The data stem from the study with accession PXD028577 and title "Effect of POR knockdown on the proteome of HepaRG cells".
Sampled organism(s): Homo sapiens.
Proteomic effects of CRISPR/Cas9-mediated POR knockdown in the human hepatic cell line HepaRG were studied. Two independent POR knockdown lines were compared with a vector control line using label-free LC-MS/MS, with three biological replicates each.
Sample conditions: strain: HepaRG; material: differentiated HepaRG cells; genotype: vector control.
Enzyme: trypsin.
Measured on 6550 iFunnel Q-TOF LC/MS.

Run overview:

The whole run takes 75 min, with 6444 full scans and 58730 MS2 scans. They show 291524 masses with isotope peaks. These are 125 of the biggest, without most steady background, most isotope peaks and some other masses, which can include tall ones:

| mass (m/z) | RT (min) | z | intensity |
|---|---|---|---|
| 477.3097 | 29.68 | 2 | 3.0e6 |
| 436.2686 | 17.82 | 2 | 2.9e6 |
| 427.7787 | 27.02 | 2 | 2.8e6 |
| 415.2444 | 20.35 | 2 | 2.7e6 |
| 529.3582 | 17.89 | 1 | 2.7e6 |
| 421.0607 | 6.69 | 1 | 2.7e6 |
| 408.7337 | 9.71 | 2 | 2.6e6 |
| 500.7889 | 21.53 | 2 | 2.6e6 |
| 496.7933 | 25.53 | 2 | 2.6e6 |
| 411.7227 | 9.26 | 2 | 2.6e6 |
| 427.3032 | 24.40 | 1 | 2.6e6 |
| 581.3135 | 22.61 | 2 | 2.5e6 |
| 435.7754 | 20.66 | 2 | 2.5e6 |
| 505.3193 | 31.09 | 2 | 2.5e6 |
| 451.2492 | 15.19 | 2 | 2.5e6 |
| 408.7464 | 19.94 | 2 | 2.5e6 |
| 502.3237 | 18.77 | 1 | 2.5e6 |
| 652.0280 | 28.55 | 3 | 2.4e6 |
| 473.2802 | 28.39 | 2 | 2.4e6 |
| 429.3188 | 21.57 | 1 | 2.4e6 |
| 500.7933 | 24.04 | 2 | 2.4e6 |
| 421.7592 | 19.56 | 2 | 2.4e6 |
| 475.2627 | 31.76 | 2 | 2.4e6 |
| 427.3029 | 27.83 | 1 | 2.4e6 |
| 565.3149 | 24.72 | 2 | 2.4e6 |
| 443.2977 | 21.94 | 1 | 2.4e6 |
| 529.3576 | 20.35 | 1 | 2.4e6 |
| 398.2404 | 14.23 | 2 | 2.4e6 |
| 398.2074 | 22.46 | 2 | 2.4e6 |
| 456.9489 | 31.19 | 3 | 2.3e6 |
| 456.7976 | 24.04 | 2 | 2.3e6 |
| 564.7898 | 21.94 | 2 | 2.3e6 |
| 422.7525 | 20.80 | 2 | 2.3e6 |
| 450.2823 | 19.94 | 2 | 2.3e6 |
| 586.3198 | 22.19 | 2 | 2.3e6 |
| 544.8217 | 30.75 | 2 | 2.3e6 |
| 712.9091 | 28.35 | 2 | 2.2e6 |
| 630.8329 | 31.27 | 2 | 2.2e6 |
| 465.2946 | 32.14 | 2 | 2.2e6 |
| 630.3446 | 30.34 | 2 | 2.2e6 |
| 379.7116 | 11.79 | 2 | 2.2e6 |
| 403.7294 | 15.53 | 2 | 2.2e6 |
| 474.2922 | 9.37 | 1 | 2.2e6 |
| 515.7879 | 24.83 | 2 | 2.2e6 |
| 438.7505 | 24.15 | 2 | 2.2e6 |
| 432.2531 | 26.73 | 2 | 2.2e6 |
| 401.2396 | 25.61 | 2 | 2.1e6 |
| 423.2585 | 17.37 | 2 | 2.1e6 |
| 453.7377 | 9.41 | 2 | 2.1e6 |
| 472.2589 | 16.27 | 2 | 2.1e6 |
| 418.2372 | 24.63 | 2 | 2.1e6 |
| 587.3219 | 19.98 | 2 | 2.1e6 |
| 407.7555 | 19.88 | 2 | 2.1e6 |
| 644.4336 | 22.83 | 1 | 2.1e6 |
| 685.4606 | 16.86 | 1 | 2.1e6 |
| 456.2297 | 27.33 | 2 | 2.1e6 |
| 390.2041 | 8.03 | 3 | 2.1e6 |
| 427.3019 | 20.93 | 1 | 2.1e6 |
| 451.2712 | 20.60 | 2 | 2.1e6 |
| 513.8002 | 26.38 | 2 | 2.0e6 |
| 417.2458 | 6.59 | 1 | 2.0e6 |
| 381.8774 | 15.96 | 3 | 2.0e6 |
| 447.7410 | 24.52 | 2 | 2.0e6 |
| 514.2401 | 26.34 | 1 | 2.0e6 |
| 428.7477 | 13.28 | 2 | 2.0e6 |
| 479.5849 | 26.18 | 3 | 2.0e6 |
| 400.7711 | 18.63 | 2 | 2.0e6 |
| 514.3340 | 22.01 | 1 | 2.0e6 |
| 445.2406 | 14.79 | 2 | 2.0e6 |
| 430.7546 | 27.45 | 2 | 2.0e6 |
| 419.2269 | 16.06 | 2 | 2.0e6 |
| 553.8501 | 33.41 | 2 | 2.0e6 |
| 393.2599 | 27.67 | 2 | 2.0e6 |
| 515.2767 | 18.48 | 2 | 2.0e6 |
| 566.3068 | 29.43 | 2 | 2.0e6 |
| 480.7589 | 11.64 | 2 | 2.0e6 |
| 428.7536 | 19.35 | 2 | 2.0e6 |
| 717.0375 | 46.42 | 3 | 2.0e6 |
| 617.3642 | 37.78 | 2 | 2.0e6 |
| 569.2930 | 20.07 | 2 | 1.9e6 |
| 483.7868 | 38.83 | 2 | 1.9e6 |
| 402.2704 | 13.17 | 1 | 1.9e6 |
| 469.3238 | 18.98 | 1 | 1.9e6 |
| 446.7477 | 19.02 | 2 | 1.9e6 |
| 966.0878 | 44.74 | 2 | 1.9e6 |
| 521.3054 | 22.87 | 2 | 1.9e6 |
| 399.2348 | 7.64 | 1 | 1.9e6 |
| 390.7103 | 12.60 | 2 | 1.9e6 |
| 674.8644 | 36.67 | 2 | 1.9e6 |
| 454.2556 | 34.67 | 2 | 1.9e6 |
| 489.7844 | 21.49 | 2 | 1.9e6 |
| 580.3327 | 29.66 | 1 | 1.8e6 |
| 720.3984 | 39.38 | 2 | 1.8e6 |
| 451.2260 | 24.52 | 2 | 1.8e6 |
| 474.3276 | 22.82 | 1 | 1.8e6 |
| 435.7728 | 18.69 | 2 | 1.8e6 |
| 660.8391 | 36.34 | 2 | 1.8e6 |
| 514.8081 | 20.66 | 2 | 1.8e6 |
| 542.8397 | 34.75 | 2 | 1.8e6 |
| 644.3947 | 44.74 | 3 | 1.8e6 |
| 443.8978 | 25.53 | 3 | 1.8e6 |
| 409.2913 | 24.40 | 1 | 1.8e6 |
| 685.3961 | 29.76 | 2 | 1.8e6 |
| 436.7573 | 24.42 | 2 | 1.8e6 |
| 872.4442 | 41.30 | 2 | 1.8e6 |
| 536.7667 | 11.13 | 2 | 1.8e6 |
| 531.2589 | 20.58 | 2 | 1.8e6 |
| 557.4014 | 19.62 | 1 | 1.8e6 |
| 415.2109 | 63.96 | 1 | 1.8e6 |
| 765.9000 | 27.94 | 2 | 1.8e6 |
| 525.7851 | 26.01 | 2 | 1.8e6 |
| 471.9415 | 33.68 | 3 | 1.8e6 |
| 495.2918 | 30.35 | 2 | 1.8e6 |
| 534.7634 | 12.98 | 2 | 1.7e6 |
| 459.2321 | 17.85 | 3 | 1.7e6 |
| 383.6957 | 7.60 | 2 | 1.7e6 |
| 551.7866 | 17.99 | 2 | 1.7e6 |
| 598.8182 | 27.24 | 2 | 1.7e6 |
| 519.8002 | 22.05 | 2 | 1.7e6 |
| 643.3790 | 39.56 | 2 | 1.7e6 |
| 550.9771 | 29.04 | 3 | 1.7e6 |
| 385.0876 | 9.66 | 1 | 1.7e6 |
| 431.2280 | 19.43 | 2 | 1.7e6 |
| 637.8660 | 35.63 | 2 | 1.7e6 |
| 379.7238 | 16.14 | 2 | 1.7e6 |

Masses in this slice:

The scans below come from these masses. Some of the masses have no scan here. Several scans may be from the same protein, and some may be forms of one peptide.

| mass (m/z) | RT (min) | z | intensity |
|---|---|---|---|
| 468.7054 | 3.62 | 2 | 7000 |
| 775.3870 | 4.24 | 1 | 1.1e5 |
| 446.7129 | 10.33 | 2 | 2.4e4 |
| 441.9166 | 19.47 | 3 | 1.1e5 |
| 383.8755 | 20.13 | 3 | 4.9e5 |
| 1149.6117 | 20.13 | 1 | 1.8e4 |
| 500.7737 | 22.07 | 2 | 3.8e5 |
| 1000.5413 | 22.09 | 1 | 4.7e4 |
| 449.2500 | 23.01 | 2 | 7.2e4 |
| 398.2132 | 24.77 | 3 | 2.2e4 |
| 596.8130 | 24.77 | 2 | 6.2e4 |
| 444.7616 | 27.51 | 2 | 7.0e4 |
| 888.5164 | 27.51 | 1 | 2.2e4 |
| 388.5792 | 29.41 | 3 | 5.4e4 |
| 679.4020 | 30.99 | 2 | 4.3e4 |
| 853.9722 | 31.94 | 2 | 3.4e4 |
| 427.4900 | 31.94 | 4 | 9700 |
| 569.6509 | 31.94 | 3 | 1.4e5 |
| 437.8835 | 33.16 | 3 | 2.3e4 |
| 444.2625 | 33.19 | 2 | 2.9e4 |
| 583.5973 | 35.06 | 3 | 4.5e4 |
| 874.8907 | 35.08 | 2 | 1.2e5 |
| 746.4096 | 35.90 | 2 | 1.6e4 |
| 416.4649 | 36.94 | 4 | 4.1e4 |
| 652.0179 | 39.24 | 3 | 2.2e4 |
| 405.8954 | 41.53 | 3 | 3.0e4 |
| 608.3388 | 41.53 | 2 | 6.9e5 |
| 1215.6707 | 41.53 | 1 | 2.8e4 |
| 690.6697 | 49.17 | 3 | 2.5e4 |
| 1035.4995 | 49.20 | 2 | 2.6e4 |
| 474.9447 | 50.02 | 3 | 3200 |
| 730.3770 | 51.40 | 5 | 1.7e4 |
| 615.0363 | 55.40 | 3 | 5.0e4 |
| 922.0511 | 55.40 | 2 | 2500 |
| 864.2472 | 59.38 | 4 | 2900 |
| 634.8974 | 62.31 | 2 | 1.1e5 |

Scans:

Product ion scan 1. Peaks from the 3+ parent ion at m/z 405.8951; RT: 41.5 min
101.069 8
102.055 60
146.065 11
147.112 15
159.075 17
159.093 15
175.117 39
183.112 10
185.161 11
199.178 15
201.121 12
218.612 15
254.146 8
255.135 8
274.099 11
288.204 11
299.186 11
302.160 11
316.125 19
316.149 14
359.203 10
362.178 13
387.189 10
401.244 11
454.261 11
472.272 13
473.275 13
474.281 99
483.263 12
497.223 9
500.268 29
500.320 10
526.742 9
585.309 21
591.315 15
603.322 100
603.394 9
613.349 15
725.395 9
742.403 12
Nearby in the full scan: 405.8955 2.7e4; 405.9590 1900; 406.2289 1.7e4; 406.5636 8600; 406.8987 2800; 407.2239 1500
Identified fragments: y1+ = 175.12, y2+ = 288.20, y3+ = 474.28, y4+ = 603.32, y4++ = 302.16, b4+ = 387.19, b5+ = 500.27, b6+ = 613.35, b7+ = 742.40, y4-H2O+ = 585.31, b3-H2O+ = 254.15, a5+ = 472.27, int AS = 159.08, int ASD = 274.10, int EW = 316.13, int SDL = 316.15, E immonium = 102.06, W immonium = 159.09
Shortlist:
#1 LASDLLEWIR - 98%
Protein: Alpha-actinin-4 (ACTN4, O43707) (or a close relative)

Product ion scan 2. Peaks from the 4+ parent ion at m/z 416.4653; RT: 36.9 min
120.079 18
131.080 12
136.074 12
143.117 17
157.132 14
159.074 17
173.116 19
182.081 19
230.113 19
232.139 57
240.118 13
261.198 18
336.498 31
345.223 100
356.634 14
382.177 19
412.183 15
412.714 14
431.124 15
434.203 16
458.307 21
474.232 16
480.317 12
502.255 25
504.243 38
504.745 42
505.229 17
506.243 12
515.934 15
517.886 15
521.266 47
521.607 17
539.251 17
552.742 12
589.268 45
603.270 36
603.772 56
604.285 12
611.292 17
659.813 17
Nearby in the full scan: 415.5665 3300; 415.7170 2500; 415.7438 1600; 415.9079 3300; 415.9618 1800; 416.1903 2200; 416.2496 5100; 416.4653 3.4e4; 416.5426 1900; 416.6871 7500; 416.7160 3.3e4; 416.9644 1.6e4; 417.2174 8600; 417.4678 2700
Identified fragments: y2+ = 232.14, y3+ = 345.22, y3++ = 173.12, y4+ = 458.31, y9++ = 504.24, y11++ = 611.29, b2+ = 159.07, b3+ = 230.11, a2+ = 131.08, y9++ M+1 = 504.75
Shortlist:
#1 TGAIVDVPVGEELLGR with a potassium ion in place of a proton (+37.956 Da) (unlocalised) - 40%
Protein: ATP synthase F(1) complex subunit alpha, mitochondrial (ATP5F1A, P25705), if the peptide is right

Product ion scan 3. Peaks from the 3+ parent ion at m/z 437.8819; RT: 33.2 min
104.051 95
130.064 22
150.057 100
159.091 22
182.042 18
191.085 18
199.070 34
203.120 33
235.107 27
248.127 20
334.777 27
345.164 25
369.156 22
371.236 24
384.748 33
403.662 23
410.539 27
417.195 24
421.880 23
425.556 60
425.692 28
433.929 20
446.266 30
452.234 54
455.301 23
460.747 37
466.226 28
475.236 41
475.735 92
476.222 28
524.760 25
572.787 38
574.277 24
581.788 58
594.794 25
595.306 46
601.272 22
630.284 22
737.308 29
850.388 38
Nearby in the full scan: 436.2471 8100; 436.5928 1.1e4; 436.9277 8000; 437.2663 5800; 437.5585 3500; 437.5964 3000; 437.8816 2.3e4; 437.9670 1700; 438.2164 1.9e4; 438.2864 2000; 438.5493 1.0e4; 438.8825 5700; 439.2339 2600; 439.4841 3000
Identified fragments: y1+ = 150.06, b5+ = 737.31, b5++ = 369.16, b6+ = 850.39, b6++ = 425.69, b7++ = 475.24, b8++ = 524.76, b9++ = 581.79, b7-H2O++ = 466.23, b9-H2O++ = 572.79, M immonium = 104.05, W immonium = 159.09
Shortlist:
#1 EWHHFLVVNM - 60%
Protein: Phosphatidylethanolamine-binding protein 1 (PEBP1, P30086), if the peptide is right

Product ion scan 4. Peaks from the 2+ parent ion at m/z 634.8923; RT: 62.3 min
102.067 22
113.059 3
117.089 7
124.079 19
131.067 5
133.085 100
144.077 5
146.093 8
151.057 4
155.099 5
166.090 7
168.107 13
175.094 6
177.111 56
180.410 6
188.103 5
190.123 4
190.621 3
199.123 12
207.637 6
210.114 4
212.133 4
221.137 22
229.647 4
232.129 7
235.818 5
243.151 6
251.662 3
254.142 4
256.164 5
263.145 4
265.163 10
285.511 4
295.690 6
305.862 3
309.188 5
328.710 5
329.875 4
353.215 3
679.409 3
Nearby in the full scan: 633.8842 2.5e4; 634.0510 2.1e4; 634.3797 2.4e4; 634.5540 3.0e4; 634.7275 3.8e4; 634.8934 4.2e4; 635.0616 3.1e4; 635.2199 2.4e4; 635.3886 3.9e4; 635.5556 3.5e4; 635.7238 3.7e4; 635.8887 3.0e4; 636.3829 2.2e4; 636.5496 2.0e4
Identified fragments: none made
Shortlist: no peptide assigned

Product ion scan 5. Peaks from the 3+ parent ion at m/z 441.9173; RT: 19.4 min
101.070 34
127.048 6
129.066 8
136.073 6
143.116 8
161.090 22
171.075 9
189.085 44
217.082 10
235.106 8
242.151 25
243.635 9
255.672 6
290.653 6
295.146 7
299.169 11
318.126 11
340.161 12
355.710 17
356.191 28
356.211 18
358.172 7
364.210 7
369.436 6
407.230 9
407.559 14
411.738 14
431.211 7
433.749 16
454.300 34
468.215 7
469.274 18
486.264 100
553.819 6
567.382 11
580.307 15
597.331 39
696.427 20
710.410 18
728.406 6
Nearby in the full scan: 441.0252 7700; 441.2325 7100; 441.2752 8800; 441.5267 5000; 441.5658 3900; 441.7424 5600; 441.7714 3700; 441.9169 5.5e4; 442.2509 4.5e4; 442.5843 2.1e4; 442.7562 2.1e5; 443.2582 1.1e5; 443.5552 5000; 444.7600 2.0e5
Identified fragments: y5+ = 486.26, y5++ = 243.64, y7++ = 364.21, b2+ = 242.15, b3+ = 356.19, b4+ = 469.27, b5+ = 597.33, b6+ = 710.41, b5-NH3+ = 580.31, int PGNA = 340.16, Q immonium = 101.07
Shortlist:
#1 LQNLQLQPGNAK - 99%
Protein: Sterol carrier protein 2 (SCP2, P22307)

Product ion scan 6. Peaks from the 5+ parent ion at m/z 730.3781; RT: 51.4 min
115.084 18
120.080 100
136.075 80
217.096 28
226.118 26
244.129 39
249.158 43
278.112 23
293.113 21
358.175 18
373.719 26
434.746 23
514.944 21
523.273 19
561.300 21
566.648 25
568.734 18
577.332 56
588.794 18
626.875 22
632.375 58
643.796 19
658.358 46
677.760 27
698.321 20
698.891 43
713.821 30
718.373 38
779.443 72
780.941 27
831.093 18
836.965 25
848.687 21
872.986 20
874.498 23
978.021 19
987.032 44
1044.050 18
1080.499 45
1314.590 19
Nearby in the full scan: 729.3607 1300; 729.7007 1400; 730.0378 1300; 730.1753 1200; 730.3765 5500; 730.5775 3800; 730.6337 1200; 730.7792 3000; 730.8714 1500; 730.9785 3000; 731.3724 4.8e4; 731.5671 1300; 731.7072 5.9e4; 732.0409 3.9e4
Identified fragments: y4+ = 523.27, y10++ = 577.33, y13++ = 698.89, y15++ = 836.97, y22+++ = 831.09, b6+ = 718.37, y18-NH3++ = 978.02, a2+ = 249.16, int GSV-H2O = 226.12, int GSV = 244.13, F immonium = 120.08, Y immonium = 136.08
Shortlist:
#1 LYNLDVFQYELYNPMALYGSVPVLLAHNPHR via the M+1 peak - 40%
#2 LYNLDVFQYELYN(deam)PMALYGSVPVLLAHNPHR - 10%
Protein: Neutral alpha-glucosidase AB (GANAB, Q14697), if the peptide is right

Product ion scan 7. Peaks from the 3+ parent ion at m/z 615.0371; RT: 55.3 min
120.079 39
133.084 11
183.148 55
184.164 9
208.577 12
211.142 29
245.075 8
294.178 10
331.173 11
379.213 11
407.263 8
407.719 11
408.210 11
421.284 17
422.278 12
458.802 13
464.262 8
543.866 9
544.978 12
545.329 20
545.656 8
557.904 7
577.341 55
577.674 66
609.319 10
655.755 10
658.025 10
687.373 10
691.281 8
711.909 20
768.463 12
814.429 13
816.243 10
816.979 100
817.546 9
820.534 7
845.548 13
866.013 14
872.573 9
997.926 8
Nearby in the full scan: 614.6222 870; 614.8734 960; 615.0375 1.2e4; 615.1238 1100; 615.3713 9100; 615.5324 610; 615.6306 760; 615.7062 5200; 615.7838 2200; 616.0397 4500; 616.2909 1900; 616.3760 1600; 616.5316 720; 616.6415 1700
Identified fragments: y6++ = 379.21, y7+ = 814.43, y7++ = 407.72, y8++ = 464.26, y13++ = 711.91, y14++ = 768.46, y15++ = 816.98, y16+++ = 577.34, b2+ = 211.14, b4+ = 421.28, b8+ = 845.55, y3-H2O+ = 408.21, a2+ = 183.15, F immonium = 120.08, y16+++ M+1 = 577.67
Shortlist:
#1 LPPLPLTLALGAFLNHR - 90%
Protein: Mitochondrial import receptor subunit TOM40 homolog (TOMM40, O96008)

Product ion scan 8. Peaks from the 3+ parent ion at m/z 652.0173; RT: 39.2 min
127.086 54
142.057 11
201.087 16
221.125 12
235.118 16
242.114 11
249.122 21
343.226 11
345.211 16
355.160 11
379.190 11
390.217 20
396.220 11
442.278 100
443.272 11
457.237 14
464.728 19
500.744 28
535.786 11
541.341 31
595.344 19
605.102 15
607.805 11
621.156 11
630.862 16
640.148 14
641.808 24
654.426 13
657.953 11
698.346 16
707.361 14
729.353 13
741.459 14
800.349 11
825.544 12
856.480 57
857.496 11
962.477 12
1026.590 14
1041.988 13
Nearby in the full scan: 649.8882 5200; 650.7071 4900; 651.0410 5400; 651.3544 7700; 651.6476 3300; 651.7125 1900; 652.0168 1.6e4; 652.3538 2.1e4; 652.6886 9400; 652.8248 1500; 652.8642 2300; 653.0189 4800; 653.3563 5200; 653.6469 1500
Identified fragments: y4+ = 442.28, y5+ = 541.34, y6+ = 654.43, y7+ = 741.46, y8+ = 856.48, y10+ = 1026.59, b7+ = 800.35, b8++ = 464.73, b13++ = 707.36, b12-H2O++ = 641.81, b13-H2O++ = 698.35, a2+ = 242.11
Shortlist:
#1 (carb)-EPMQTGIKAVDSLVPIGR - 20%
#2 EPMQTGIK(carb)AVDSLVPIGR - 15%
Localization is not certain.
Protein: ATP synthase F(1) complex subunit alpha, mitochondrial (ATP5F1A, P25705), if the peptide is right

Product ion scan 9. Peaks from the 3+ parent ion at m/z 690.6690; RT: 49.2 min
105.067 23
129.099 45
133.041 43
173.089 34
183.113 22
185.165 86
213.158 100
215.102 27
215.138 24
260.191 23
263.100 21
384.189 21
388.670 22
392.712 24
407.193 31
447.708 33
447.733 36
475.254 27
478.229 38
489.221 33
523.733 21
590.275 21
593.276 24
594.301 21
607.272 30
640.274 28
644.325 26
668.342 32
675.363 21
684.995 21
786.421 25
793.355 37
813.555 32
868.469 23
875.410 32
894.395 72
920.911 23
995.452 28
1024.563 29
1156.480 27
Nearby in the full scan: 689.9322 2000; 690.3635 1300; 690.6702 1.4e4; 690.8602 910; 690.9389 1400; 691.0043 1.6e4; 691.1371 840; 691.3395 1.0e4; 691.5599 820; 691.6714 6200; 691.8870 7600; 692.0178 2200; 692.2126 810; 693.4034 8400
Identified fragments: y3+ = 407.19, y4+ = 478.23, y5+ = 607.27, y6+ = 793.36, y7+ = 894.40, y7++ = 447.71, y8+ = 995.45, b2+ = 213.16, b4+ = 475.25, y6-NH3++ = 388.67, y8-H2O++ = 489.22, y15-NH3++ = 920.91, a2+ = 185.17, parent-NH3+++ = 685.00, int VD = 215.10, int FD = 263.10, C(cam) immonium = 133.04
Shortlist:
#1 VIFDIVDLC(cam)TTWEAMEK - 99%
Protein: Aldo-keto reductase family 1 member C3 (AKR1C3, P42330)

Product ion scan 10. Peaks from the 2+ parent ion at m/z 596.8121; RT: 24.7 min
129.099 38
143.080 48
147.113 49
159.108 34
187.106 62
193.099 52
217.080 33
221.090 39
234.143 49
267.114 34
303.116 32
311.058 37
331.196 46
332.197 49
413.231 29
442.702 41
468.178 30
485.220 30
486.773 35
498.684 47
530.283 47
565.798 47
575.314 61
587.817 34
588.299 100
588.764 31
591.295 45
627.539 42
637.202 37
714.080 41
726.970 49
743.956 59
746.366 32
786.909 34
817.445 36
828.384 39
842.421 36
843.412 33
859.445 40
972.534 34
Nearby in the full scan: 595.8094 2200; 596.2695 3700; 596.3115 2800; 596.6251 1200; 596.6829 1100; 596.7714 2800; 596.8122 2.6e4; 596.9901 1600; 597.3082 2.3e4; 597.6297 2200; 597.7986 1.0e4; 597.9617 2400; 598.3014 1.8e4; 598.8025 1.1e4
Identified fragments: y1+ = 147.11, y2+ = 234.14, y3+ = 331.20, y7+ = 859.45, y8+ = 972.53, y8++ = 486.77, b2+ = 221.09, y7-NH3+ = 842.42, a2+ = 193.10, parent-H2O++ = 587.82, parent-NH3++ = 588.30
Shortlist:
#1 GYLDK(carb)LEPSK - 85%
Protein: ATP synthase F(1) complex subunit alpha, mitochondrial (ATP5F1A, P25705)

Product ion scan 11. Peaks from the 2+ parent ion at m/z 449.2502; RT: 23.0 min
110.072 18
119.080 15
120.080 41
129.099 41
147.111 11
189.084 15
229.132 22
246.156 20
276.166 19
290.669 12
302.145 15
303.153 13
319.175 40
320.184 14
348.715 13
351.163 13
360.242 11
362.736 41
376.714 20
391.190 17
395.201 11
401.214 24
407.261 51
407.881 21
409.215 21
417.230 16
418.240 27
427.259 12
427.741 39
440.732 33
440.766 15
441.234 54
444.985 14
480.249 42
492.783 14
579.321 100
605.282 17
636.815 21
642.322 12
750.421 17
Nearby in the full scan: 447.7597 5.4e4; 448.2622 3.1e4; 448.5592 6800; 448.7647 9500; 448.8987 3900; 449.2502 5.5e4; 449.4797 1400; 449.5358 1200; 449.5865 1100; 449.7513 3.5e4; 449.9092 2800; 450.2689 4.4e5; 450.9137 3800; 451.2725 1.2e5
Identified fragments: y3+ = 409.22, y4+ = 480.25, y5+ = 579.32, y6+ = 750.42, b2+ = 319.18, b3+ = 418.24, b2-NH3+ = 302.15, b3-NH3+ = 401.21, parent-NH3++ = 440.73, F immonium = 120.08
Shortlist:
#1 FK(carb)VASFR - 80%
#2 (carb)-FKVASFR - 5%
Localization is not certain.
Protein: Phosphatidylethanolamine-binding protein 1 (PEBP1, P30086)

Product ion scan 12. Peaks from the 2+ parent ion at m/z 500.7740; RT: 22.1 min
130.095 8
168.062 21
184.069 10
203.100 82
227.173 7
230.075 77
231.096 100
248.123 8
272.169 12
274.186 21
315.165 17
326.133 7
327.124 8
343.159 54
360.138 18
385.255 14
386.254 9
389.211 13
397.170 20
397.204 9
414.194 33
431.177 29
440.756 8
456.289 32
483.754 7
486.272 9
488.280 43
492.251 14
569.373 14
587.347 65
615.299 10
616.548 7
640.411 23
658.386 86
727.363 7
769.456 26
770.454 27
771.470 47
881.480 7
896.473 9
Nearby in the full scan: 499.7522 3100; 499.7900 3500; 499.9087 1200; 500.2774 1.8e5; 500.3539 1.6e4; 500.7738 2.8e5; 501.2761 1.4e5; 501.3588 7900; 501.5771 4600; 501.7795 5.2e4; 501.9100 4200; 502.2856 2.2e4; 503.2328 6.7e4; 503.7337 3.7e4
Identified fragments: y2+ = 274.19, y3+ = 389.21, y4+ = 488.28, y5+ = 587.35, y6+ = 658.39, y7+ = 771.47, b2+ = 230.08, b3+ = 343.16, b4+ = 414.19, b7+ = 727.36, b3-NH3+ = 326.13, b4-NH3+ = 397.17, a3+ = 315.17
Shortlist:
#1 NDLAVVDVR - 99%
Protein: Nucleolin (NCL, P19338)
Apparently also in the isolation window: TEEALALPR (2+, m/z 500.28): b2+ = 231.10, y2+ = 272.17, b3+ = 360.14, y3+ = 385.26, b4+ = 431.18, y4+ = 456.29, y5+ = 569.37, b6+ = 615.30, y6+ = 640.41, y7+ = 769.46

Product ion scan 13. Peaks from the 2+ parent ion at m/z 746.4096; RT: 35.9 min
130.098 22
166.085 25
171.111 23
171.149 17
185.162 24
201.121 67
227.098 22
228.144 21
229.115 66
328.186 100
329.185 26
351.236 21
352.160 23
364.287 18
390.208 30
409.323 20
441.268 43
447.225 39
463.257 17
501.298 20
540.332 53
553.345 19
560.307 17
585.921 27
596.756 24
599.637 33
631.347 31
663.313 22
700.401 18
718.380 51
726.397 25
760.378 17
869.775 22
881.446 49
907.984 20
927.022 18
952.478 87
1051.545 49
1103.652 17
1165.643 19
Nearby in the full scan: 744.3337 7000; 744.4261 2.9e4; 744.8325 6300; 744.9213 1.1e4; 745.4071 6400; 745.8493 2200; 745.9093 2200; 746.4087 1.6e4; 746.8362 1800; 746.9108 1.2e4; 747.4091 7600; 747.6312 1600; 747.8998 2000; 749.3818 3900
Identified fragments: y3+ = 390.21, y4+ = 447.23, y5+ = 560.31, y6+ = 631.35, y7+ = 718.38, y8+ = 881.45, y9+ = 952.48, y10+ = 1051.55, b2+ = 229.12, b3+ = 328.19, b4+ = 441.27, b5+ = 540.33, a2+ = 201.12, int VA = 171.11
Shortlist:
#1 DIVLVAYSALGSQR - 99%
Protein: Aldo-keto reductase family 1 member C3 (AKR1C3, P42330) (or a close relative)

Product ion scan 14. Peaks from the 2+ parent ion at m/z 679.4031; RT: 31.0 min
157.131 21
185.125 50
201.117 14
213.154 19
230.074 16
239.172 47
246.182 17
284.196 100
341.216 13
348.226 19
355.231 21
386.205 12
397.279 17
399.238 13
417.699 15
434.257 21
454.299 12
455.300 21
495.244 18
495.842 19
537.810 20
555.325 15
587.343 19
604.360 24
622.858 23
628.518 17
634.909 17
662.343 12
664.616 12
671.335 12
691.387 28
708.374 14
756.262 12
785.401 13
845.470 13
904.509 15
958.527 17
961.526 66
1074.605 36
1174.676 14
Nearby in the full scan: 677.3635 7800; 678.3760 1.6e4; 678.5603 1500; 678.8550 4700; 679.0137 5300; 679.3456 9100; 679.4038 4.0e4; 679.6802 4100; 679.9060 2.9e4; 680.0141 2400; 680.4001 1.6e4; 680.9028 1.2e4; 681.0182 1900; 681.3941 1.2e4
Identified fragments: y4+ = 434.26, y6+ = 604.36, y7+ = 691.39, y10+ = 904.51, y11+ = 961.53, y12+ = 1074.61, y12++ = 537.81, y13++ = 587.34, y14++ = 622.86, b2+ = 185.13, b3+ = 284.20, b4+ = 397.28, b5+ = 454.30, a2+ = 157.13, int AVIG = 341.22
Shortlist:
#1 IAVIGGGVSGLSSIK - 99%
Protein: Flavin-containing monooxygenase 5 (FMO5, P49326)

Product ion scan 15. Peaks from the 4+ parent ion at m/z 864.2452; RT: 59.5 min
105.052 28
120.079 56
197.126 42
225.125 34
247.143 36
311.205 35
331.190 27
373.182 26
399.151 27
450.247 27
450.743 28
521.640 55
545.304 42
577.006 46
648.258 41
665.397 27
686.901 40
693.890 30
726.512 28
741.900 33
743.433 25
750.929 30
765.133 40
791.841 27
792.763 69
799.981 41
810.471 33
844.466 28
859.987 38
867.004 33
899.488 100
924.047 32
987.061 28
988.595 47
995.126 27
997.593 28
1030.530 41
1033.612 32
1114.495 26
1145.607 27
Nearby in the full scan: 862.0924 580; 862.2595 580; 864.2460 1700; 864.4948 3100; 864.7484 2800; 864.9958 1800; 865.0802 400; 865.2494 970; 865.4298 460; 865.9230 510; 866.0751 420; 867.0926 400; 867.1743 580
Identified fragments: y8+ = 899.49, y8++ = 450.25, y9+ = 1030.53, b2+ = 247.14, parent-NH3++++ = 859.99, F immonium = 120.08
Shortlist:
#1 VFPPNLERPTLAIIGLIQPLGAIMPISELQGR - 60%
Protein: Flavin-containing monooxygenase 5 (FMO5, P49326), if the peptide is right

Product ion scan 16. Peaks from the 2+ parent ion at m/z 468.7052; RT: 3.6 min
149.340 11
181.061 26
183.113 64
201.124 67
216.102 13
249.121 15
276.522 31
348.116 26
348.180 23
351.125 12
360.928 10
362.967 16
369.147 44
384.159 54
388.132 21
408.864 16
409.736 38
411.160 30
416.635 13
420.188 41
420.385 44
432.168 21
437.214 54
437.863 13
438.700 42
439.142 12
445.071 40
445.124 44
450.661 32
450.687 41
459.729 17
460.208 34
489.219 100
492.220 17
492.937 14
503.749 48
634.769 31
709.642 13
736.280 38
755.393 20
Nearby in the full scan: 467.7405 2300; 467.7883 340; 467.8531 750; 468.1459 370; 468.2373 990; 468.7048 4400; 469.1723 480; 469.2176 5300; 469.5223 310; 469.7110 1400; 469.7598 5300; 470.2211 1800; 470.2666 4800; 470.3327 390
Identified fragments: y4+ = 489.22, y6+ = 736.28, b2+ = 201.12, b2-H2O+ = 183.11
Shortlist:
#1 VTSC(cam)PGC(cam)R - 90%
Protein: GATOR2 complex protein MIOS (MIOS, Q9NXC5)

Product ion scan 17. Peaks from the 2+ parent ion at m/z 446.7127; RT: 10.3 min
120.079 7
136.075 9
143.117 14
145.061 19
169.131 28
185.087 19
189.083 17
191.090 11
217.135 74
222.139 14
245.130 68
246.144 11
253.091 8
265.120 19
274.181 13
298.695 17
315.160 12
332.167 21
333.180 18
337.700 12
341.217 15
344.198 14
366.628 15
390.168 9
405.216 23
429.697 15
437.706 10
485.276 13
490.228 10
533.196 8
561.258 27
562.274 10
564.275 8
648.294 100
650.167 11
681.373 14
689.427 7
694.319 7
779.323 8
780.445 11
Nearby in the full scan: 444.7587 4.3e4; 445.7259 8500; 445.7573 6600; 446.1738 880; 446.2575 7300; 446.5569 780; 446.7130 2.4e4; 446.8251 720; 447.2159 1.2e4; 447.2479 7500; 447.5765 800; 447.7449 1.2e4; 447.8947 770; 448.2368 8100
Identified fragments: y4+ = 561.26, y5+ = 648.29, y6+ = 779.32, y6++ = 390.17, b2+ = 245.13, b3+ = 332.17, a2+ = 217.14, parent-H2O++ = 437.71
Shortlist:
#1 IMSEQER - 75%
Protein: CCR4-NOT transcription complex subunit 6-like (CNOT6L, Q96LI5), if the peptide is right

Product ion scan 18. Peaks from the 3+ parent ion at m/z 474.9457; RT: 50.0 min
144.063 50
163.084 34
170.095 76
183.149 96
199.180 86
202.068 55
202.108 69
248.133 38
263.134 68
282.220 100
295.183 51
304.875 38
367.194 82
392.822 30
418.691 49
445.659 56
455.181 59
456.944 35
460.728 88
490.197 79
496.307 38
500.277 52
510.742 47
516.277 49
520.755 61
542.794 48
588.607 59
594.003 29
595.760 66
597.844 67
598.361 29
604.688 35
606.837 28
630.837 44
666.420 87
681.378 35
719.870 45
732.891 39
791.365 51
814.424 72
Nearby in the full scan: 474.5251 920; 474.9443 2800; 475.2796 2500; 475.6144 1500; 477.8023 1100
Identified fragments: y7+ = 814.42, y11++ = 606.84, b5+ = 496.31, b7+ = 666.42, y11-H2O++ = 597.84, a2+ = 183.15
Shortlist:
#1 PLTLALGAFLNHR - 30%
Protein: Mitochondrial import receptor subunit TOM40 homolog (TOMM40, O96008), if the peptide is right

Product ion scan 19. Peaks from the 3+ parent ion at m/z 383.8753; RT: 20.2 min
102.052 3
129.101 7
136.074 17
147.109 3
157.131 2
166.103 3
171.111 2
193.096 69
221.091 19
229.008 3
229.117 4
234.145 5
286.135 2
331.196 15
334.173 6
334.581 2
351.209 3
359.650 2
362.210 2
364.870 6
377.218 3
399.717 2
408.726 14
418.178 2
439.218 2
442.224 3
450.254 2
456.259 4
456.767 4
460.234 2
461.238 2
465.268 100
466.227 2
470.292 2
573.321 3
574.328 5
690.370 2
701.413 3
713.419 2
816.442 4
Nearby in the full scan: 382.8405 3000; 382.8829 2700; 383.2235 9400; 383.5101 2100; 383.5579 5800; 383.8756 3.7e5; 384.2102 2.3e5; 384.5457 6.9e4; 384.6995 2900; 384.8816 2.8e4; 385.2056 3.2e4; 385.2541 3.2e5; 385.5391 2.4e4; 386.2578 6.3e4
Compared with scan 10, this peptide measures about 43.01 Da lighter. Shared peaks include that scan's b2+, y1+, y2+ and y3+. Shifted by that mass, divided by the ion's charge: scan 10's y7+ to 816.44, y8++ to 465.27.
Identified fragments: y1+ = 147.11, y2+ = 234.15, y3+ = 331.20, y3++ = 166.10, y4+ = 460.23, y5+ = 573.32, y6+ = 701.41, y6++ = 351.21, y7+ = 816.44, y7++ = 408.73, y8++ = 465.27, y9+++ = 364.87, b2+ = 221.09, b3+ = 334.17, b6+ = 690.37, y1-H2O+ = 129.10, y4-H2O+ = 442.22, y7-H2O++ = 399.72, y8-H2O++ = 456.26, a2+ = 193.10, int LD = 229.12, int LDKL = 470.29, Y immonium = 136.07
Shortlist:
#1 GYLDKLEPSK - 99%
Protein: ATP synthase F(1) complex subunit alpha, mitochondrial (ATP5F1A, P25705)

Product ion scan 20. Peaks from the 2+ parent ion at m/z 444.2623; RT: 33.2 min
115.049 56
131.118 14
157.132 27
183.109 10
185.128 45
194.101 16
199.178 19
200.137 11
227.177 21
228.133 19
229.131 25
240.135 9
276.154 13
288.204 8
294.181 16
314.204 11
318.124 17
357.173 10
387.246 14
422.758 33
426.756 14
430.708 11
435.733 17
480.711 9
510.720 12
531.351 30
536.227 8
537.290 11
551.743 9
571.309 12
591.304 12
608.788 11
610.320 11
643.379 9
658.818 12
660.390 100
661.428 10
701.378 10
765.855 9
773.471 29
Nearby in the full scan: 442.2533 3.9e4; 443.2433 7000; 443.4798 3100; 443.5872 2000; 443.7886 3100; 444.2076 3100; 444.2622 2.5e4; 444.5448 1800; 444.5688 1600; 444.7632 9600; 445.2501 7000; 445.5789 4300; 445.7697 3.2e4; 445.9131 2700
Identified fragments: y5+ = 531.35, y6+ = 660.39, y7+ = 773.47, y7++ = 387.25, b1+ = 115.05, b2+ = 228.13, b3+ = 357.17, b5+ = 571.31, y6-NH3+ = 643.38, b6-H2O+ = 610.32, a2+ = 200.14
Shortlist:
#1 (carb)-ALELTGLK - 80%
Protein: Nucleolin (NCL, P19338), if the peptide is right

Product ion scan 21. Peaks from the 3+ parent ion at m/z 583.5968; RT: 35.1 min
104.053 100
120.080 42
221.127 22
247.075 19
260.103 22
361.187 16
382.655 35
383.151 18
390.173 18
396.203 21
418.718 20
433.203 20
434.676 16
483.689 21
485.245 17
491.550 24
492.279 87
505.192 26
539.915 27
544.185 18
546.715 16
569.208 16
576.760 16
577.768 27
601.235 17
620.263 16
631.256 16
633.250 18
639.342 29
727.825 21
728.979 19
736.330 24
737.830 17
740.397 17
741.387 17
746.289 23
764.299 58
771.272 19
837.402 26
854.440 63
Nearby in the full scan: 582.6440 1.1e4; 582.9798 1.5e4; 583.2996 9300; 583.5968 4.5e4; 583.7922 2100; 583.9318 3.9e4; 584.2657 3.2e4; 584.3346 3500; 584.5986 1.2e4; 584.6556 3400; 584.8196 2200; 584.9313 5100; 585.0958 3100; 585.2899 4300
Identified fragments: y4+ = 492.28, y5+ = 639.34, y6+ = 740.40, y7+ = 854.44, b2+ = 260.10, b7+ = 764.30, y7-NH3+ = 837.40, y7-H2O++ = 418.72, y10-NH3++ = 577.77, y13-H2O++ = 736.33, b6-H2O+ = 631.26, b7-H2O+ = 746.29, int DM = 247.08, int FGNA = 390.17, M immonium = 104.05, F immonium = 120.08
Shortlist:
#1 QMFGNADMNTFPTFK - 90%
Protein: ATP synthase peripheral stalk subunit F6, mitochondrial (ATP5PF, P18859)

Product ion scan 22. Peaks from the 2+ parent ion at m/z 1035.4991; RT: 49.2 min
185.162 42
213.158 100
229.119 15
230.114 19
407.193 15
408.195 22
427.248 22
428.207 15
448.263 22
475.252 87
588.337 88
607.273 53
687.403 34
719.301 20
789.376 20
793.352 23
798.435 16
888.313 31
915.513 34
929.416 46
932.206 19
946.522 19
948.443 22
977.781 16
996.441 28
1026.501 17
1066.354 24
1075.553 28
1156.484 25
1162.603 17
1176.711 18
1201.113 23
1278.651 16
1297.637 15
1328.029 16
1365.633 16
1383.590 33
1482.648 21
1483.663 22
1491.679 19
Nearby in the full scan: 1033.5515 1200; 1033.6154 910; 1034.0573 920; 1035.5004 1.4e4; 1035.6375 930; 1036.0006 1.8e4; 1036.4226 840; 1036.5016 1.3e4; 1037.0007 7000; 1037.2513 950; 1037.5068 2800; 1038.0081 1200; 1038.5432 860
The same neutral mass as scan 9, at another charge and at about the same time. The peaks in common include that scan's b2+, b4+, y3+, y5+ and y6+.
Identified fragments: y3+ = 407.19, y5+ = 607.27, y6+ = 793.35, y11+ = 1383.59, y12+ = 1482.65, y15++ = 929.42, b2+ = 213.16, b4+ = 475.25, b5+ = 588.34, b6+ = 687.40, b8+ = 915.51, b9+ = 1075.55, y13-H2O++ = 789.38, a2+ = 185.16, parent-H2O++ = 1026.50, int DI = 229.12, y12+ M+1 = 1483.66
Shortlist:
#1 VIFDIVDLC(cam)TTWEAMEK - 99%
Protein: Aldo-keto reductase family 1 member C3 (AKR1C3, P42330)

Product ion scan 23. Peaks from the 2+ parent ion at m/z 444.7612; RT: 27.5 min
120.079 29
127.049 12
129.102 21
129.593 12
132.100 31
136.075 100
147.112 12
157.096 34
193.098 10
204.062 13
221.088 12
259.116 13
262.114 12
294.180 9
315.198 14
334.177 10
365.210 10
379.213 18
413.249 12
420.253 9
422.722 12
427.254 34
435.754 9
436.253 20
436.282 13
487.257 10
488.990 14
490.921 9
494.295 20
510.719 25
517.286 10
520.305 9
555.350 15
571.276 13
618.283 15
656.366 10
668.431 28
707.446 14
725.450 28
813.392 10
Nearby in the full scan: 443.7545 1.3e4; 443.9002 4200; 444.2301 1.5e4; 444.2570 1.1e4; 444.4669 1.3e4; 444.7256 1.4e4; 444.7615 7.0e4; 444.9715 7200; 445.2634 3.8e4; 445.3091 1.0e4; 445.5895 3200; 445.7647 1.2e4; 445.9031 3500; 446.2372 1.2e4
Identified fragments: y1+ = 132.10, y4+ = 427.25, y5+ = 555.35, y6+ = 668.43, y7+ = 725.45, b2+ = 221.09, b3+ = 334.18, b6+ = 656.37, b7++ = 379.21, y7-H2O+ = 707.45, a2+ = 193.10, parent-H2O++ = 435.75, parent-NH3++ = 436.25, Y immonium = 136.08
Shortlist:
#1 YGLKPPTL - 99%
Protein: Mitochondrial import receptor subunit TOM70 (TOMM70, O94826)

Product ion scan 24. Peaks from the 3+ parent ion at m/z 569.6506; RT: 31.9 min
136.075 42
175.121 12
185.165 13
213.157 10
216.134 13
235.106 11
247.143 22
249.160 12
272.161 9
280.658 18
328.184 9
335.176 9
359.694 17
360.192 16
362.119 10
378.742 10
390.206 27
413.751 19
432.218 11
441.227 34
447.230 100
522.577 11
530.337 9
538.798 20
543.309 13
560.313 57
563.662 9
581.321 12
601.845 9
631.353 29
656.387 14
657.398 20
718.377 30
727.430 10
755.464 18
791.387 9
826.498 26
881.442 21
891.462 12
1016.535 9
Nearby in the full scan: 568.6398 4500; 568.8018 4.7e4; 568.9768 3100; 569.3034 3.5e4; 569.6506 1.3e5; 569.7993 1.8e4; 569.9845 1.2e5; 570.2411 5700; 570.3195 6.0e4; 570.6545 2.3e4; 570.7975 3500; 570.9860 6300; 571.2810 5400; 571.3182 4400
Relative to scan 13, this peptide measures about 215.13 Da heavier. The peaks in common include scan 13's y3+, y4+, y5+, y6+, y7+ and y8+. Shifted by that mass: scan 13's b3+ to 543.31 (b5+ here), b4+ to 656.39 (b6+ here), b5+ to 755.46 (b7+ here).
Identified fragments: y1+ = 175.12, y3+ = 390.21, y4+ = 447.23, y5+ = 560.31, y5++ = 280.66, y6+ = 631.35, y7+ = 718.38, y7++ = 359.69, y8+ = 881.44, y8++ = 441.23, b2+ = 216.13, b5+ = 543.31, b5++ = 272.16, b6+ = 656.39, b7+ = 755.46, b8+ = 826.50, b8++ = 413.75, b10++ = 538.80, y8-H2O++ = 432.22, int IV-CO = 185.17, int IV = 213.16, int AY = 235.11, int DIV = 328.18, Y immonium = 136.08
Shortlist:
#1 SKDIVLVAYSALGSQR - 99%
Protein: Aldo-keto reductase family 1 member C3 (AKR1C3, P42330) (or a close relative)

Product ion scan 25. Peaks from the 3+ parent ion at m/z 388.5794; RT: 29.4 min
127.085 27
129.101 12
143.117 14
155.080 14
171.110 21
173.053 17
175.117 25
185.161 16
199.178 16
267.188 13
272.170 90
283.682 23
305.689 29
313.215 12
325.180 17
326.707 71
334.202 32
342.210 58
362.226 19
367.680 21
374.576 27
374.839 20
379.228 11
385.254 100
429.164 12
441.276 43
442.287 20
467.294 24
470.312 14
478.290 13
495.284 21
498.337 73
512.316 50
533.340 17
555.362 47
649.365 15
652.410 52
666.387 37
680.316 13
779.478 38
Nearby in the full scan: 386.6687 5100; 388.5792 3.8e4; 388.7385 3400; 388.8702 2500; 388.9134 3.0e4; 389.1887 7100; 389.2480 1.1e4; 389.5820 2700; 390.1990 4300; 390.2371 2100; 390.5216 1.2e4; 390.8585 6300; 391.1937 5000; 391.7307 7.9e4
Identified fragments: y1+ = 175.12, y2+ = 272.17, y3+ = 385.25, y4+ = 498.34, y5+ = 555.36, y6+ = 652.41, y6++ = 326.71, y7++ = 362.23, b4+ = 441.28, b5+ = 512.32, b7+ = 666.39, b8+ = 779.48, b5-NH3+ = 495.28, b7-NH3+ = 649.37, b7-NH3++ = 325.18, int PG-CO = 127.09, int GL-CO = 143.12, int PG = 155.08, int GL = 171.11
Shortlist:
#1 (carb)-VGLKAPGIIPR - 75%
#2 VGLK(carb)APGIIPR - 10%
Localization is not certain.
Protein: ATP synthase F(1) complex subunit alpha, mitochondrial (ATP5F1A, P25705)

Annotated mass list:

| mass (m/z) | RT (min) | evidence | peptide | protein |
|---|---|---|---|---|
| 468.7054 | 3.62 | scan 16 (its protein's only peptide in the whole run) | VTSC(cam)PGC(cam)R | MIOS (rests on one peptide) |
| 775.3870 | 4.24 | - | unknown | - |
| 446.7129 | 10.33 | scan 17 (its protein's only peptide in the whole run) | IMSEQER (uncertain) | CNOT6L, if the peptide is right (rests on one peptide) |
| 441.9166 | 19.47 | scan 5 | LQNLQLQPGNAK | SCP2 |
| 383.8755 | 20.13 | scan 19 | GYLDKLEPSK | ATP5F1A |
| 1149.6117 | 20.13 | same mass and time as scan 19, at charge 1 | GYLDKLEPSK | ATP5F1A |
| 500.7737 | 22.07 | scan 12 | NDLAVVDVR | NCL |
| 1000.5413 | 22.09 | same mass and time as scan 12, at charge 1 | NDLAVVDVR | NCL |
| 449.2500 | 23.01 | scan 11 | FK(carb)VASFR (site uncertain) | PEBP1 |
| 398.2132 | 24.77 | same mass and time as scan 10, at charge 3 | GYLDK(carb)LEPSK | ATP5F1A |
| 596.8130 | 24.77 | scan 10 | GYLDK(carb)LEPSK | ATP5F1A |
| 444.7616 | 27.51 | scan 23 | YGLKPPTL | TOMM70 |
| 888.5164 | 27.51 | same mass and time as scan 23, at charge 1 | YGLKPPTL | TOMM70 |
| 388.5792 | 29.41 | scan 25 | (carb)-VGLKAPGIIPR (site uncertain) | ATP5F1A |
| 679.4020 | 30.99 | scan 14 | IAVIGGGVSGLSSIK | FMO5 |
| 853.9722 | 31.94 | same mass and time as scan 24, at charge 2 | SKDIVLVAYSALGSQR | AKR1C3 (or a close relative) |
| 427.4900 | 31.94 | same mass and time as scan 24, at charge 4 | SKDIVLVAYSALGSQR | AKR1C3 (or a close relative) |
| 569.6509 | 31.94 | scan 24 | SKDIVLVAYSALGSQR | AKR1C3 (or a close relative) |
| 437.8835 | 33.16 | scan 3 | EWHHFLVVNM (uncertain) | PEBP1, if the peptide is right |
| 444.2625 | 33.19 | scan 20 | (carb)-ALELTGLK (uncertain) | NCL, if the peptide is right |
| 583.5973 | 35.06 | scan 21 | QMFGNADMNTFPTFK | ATP5PF |
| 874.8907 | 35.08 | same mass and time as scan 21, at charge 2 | QMFGNADMNTFPTFK | ATP5PF |
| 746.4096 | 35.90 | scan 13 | DIVLVAYSALGSQR | AKR1C3 (or a close relative) |
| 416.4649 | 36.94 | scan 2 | TGAIVDVPVGEELLGR plus a potassium ion in place of a proton (+37.956 Da), site not determined (only a guess) | ATP5F1A, if the peptide is right |
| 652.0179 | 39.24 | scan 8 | (carb)-EPMQTGIKAVDSLVPIGR (only a guess) | ATP5F1A, if the peptide is right |
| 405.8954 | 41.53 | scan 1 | LASDLLEWIR | ACTN4 (or a close relative) |
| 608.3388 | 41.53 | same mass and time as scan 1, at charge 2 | LASDLLEWIR | ACTN4 (or a close relative) |
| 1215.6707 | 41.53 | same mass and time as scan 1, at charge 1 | LASDLLEWIR | ACTN4 (or a close relative) |
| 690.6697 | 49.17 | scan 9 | VIFDIVDLC(cam)TTWEAMEK | AKR1C3 |
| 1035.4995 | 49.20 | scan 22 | VIFDIVDLC(cam)TTWEAMEK | AKR1C3 |
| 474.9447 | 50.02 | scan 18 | PLTLALGAFLNHR (only a guess) | TOMM40, if the peptide is right |
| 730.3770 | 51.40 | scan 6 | LYNLDVFQYELYNPMALYGSVPVLLAHNPHR via the M+1 peak (only a guess) | GANAB, if the peptide is right |
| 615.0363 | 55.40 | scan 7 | LPPLPLTLALGAFLNHR | TOMM40 |
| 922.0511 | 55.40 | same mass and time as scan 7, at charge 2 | LPPLPLTLALGAFLNHR | TOMM40 |
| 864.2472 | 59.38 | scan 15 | VFPPNLERPTLAIIGLIQPLGAIMPISELQGR (uncertain) | FMO5, if the peptide is right |
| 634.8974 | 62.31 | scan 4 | unknown | - |

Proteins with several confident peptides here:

- Scans 9, 13, 22 and 24: 3 peptides of Aldo-keto reductase family 1 member C3 (AKR1C3, P42330). These scans cover residues 137-153 and 208-223 of its 323 residues. 2 of the peptides could also come from a close relative.
- Scans 10, 19 and 25: 2 peptides of ATP synthase F(1) complex subunit alpha, mitochondrial (ATP5F1A, P25705). These scans cover residues 172-182 and 494-503 of its 553 residues. Scans 2 and 8 may belong here too.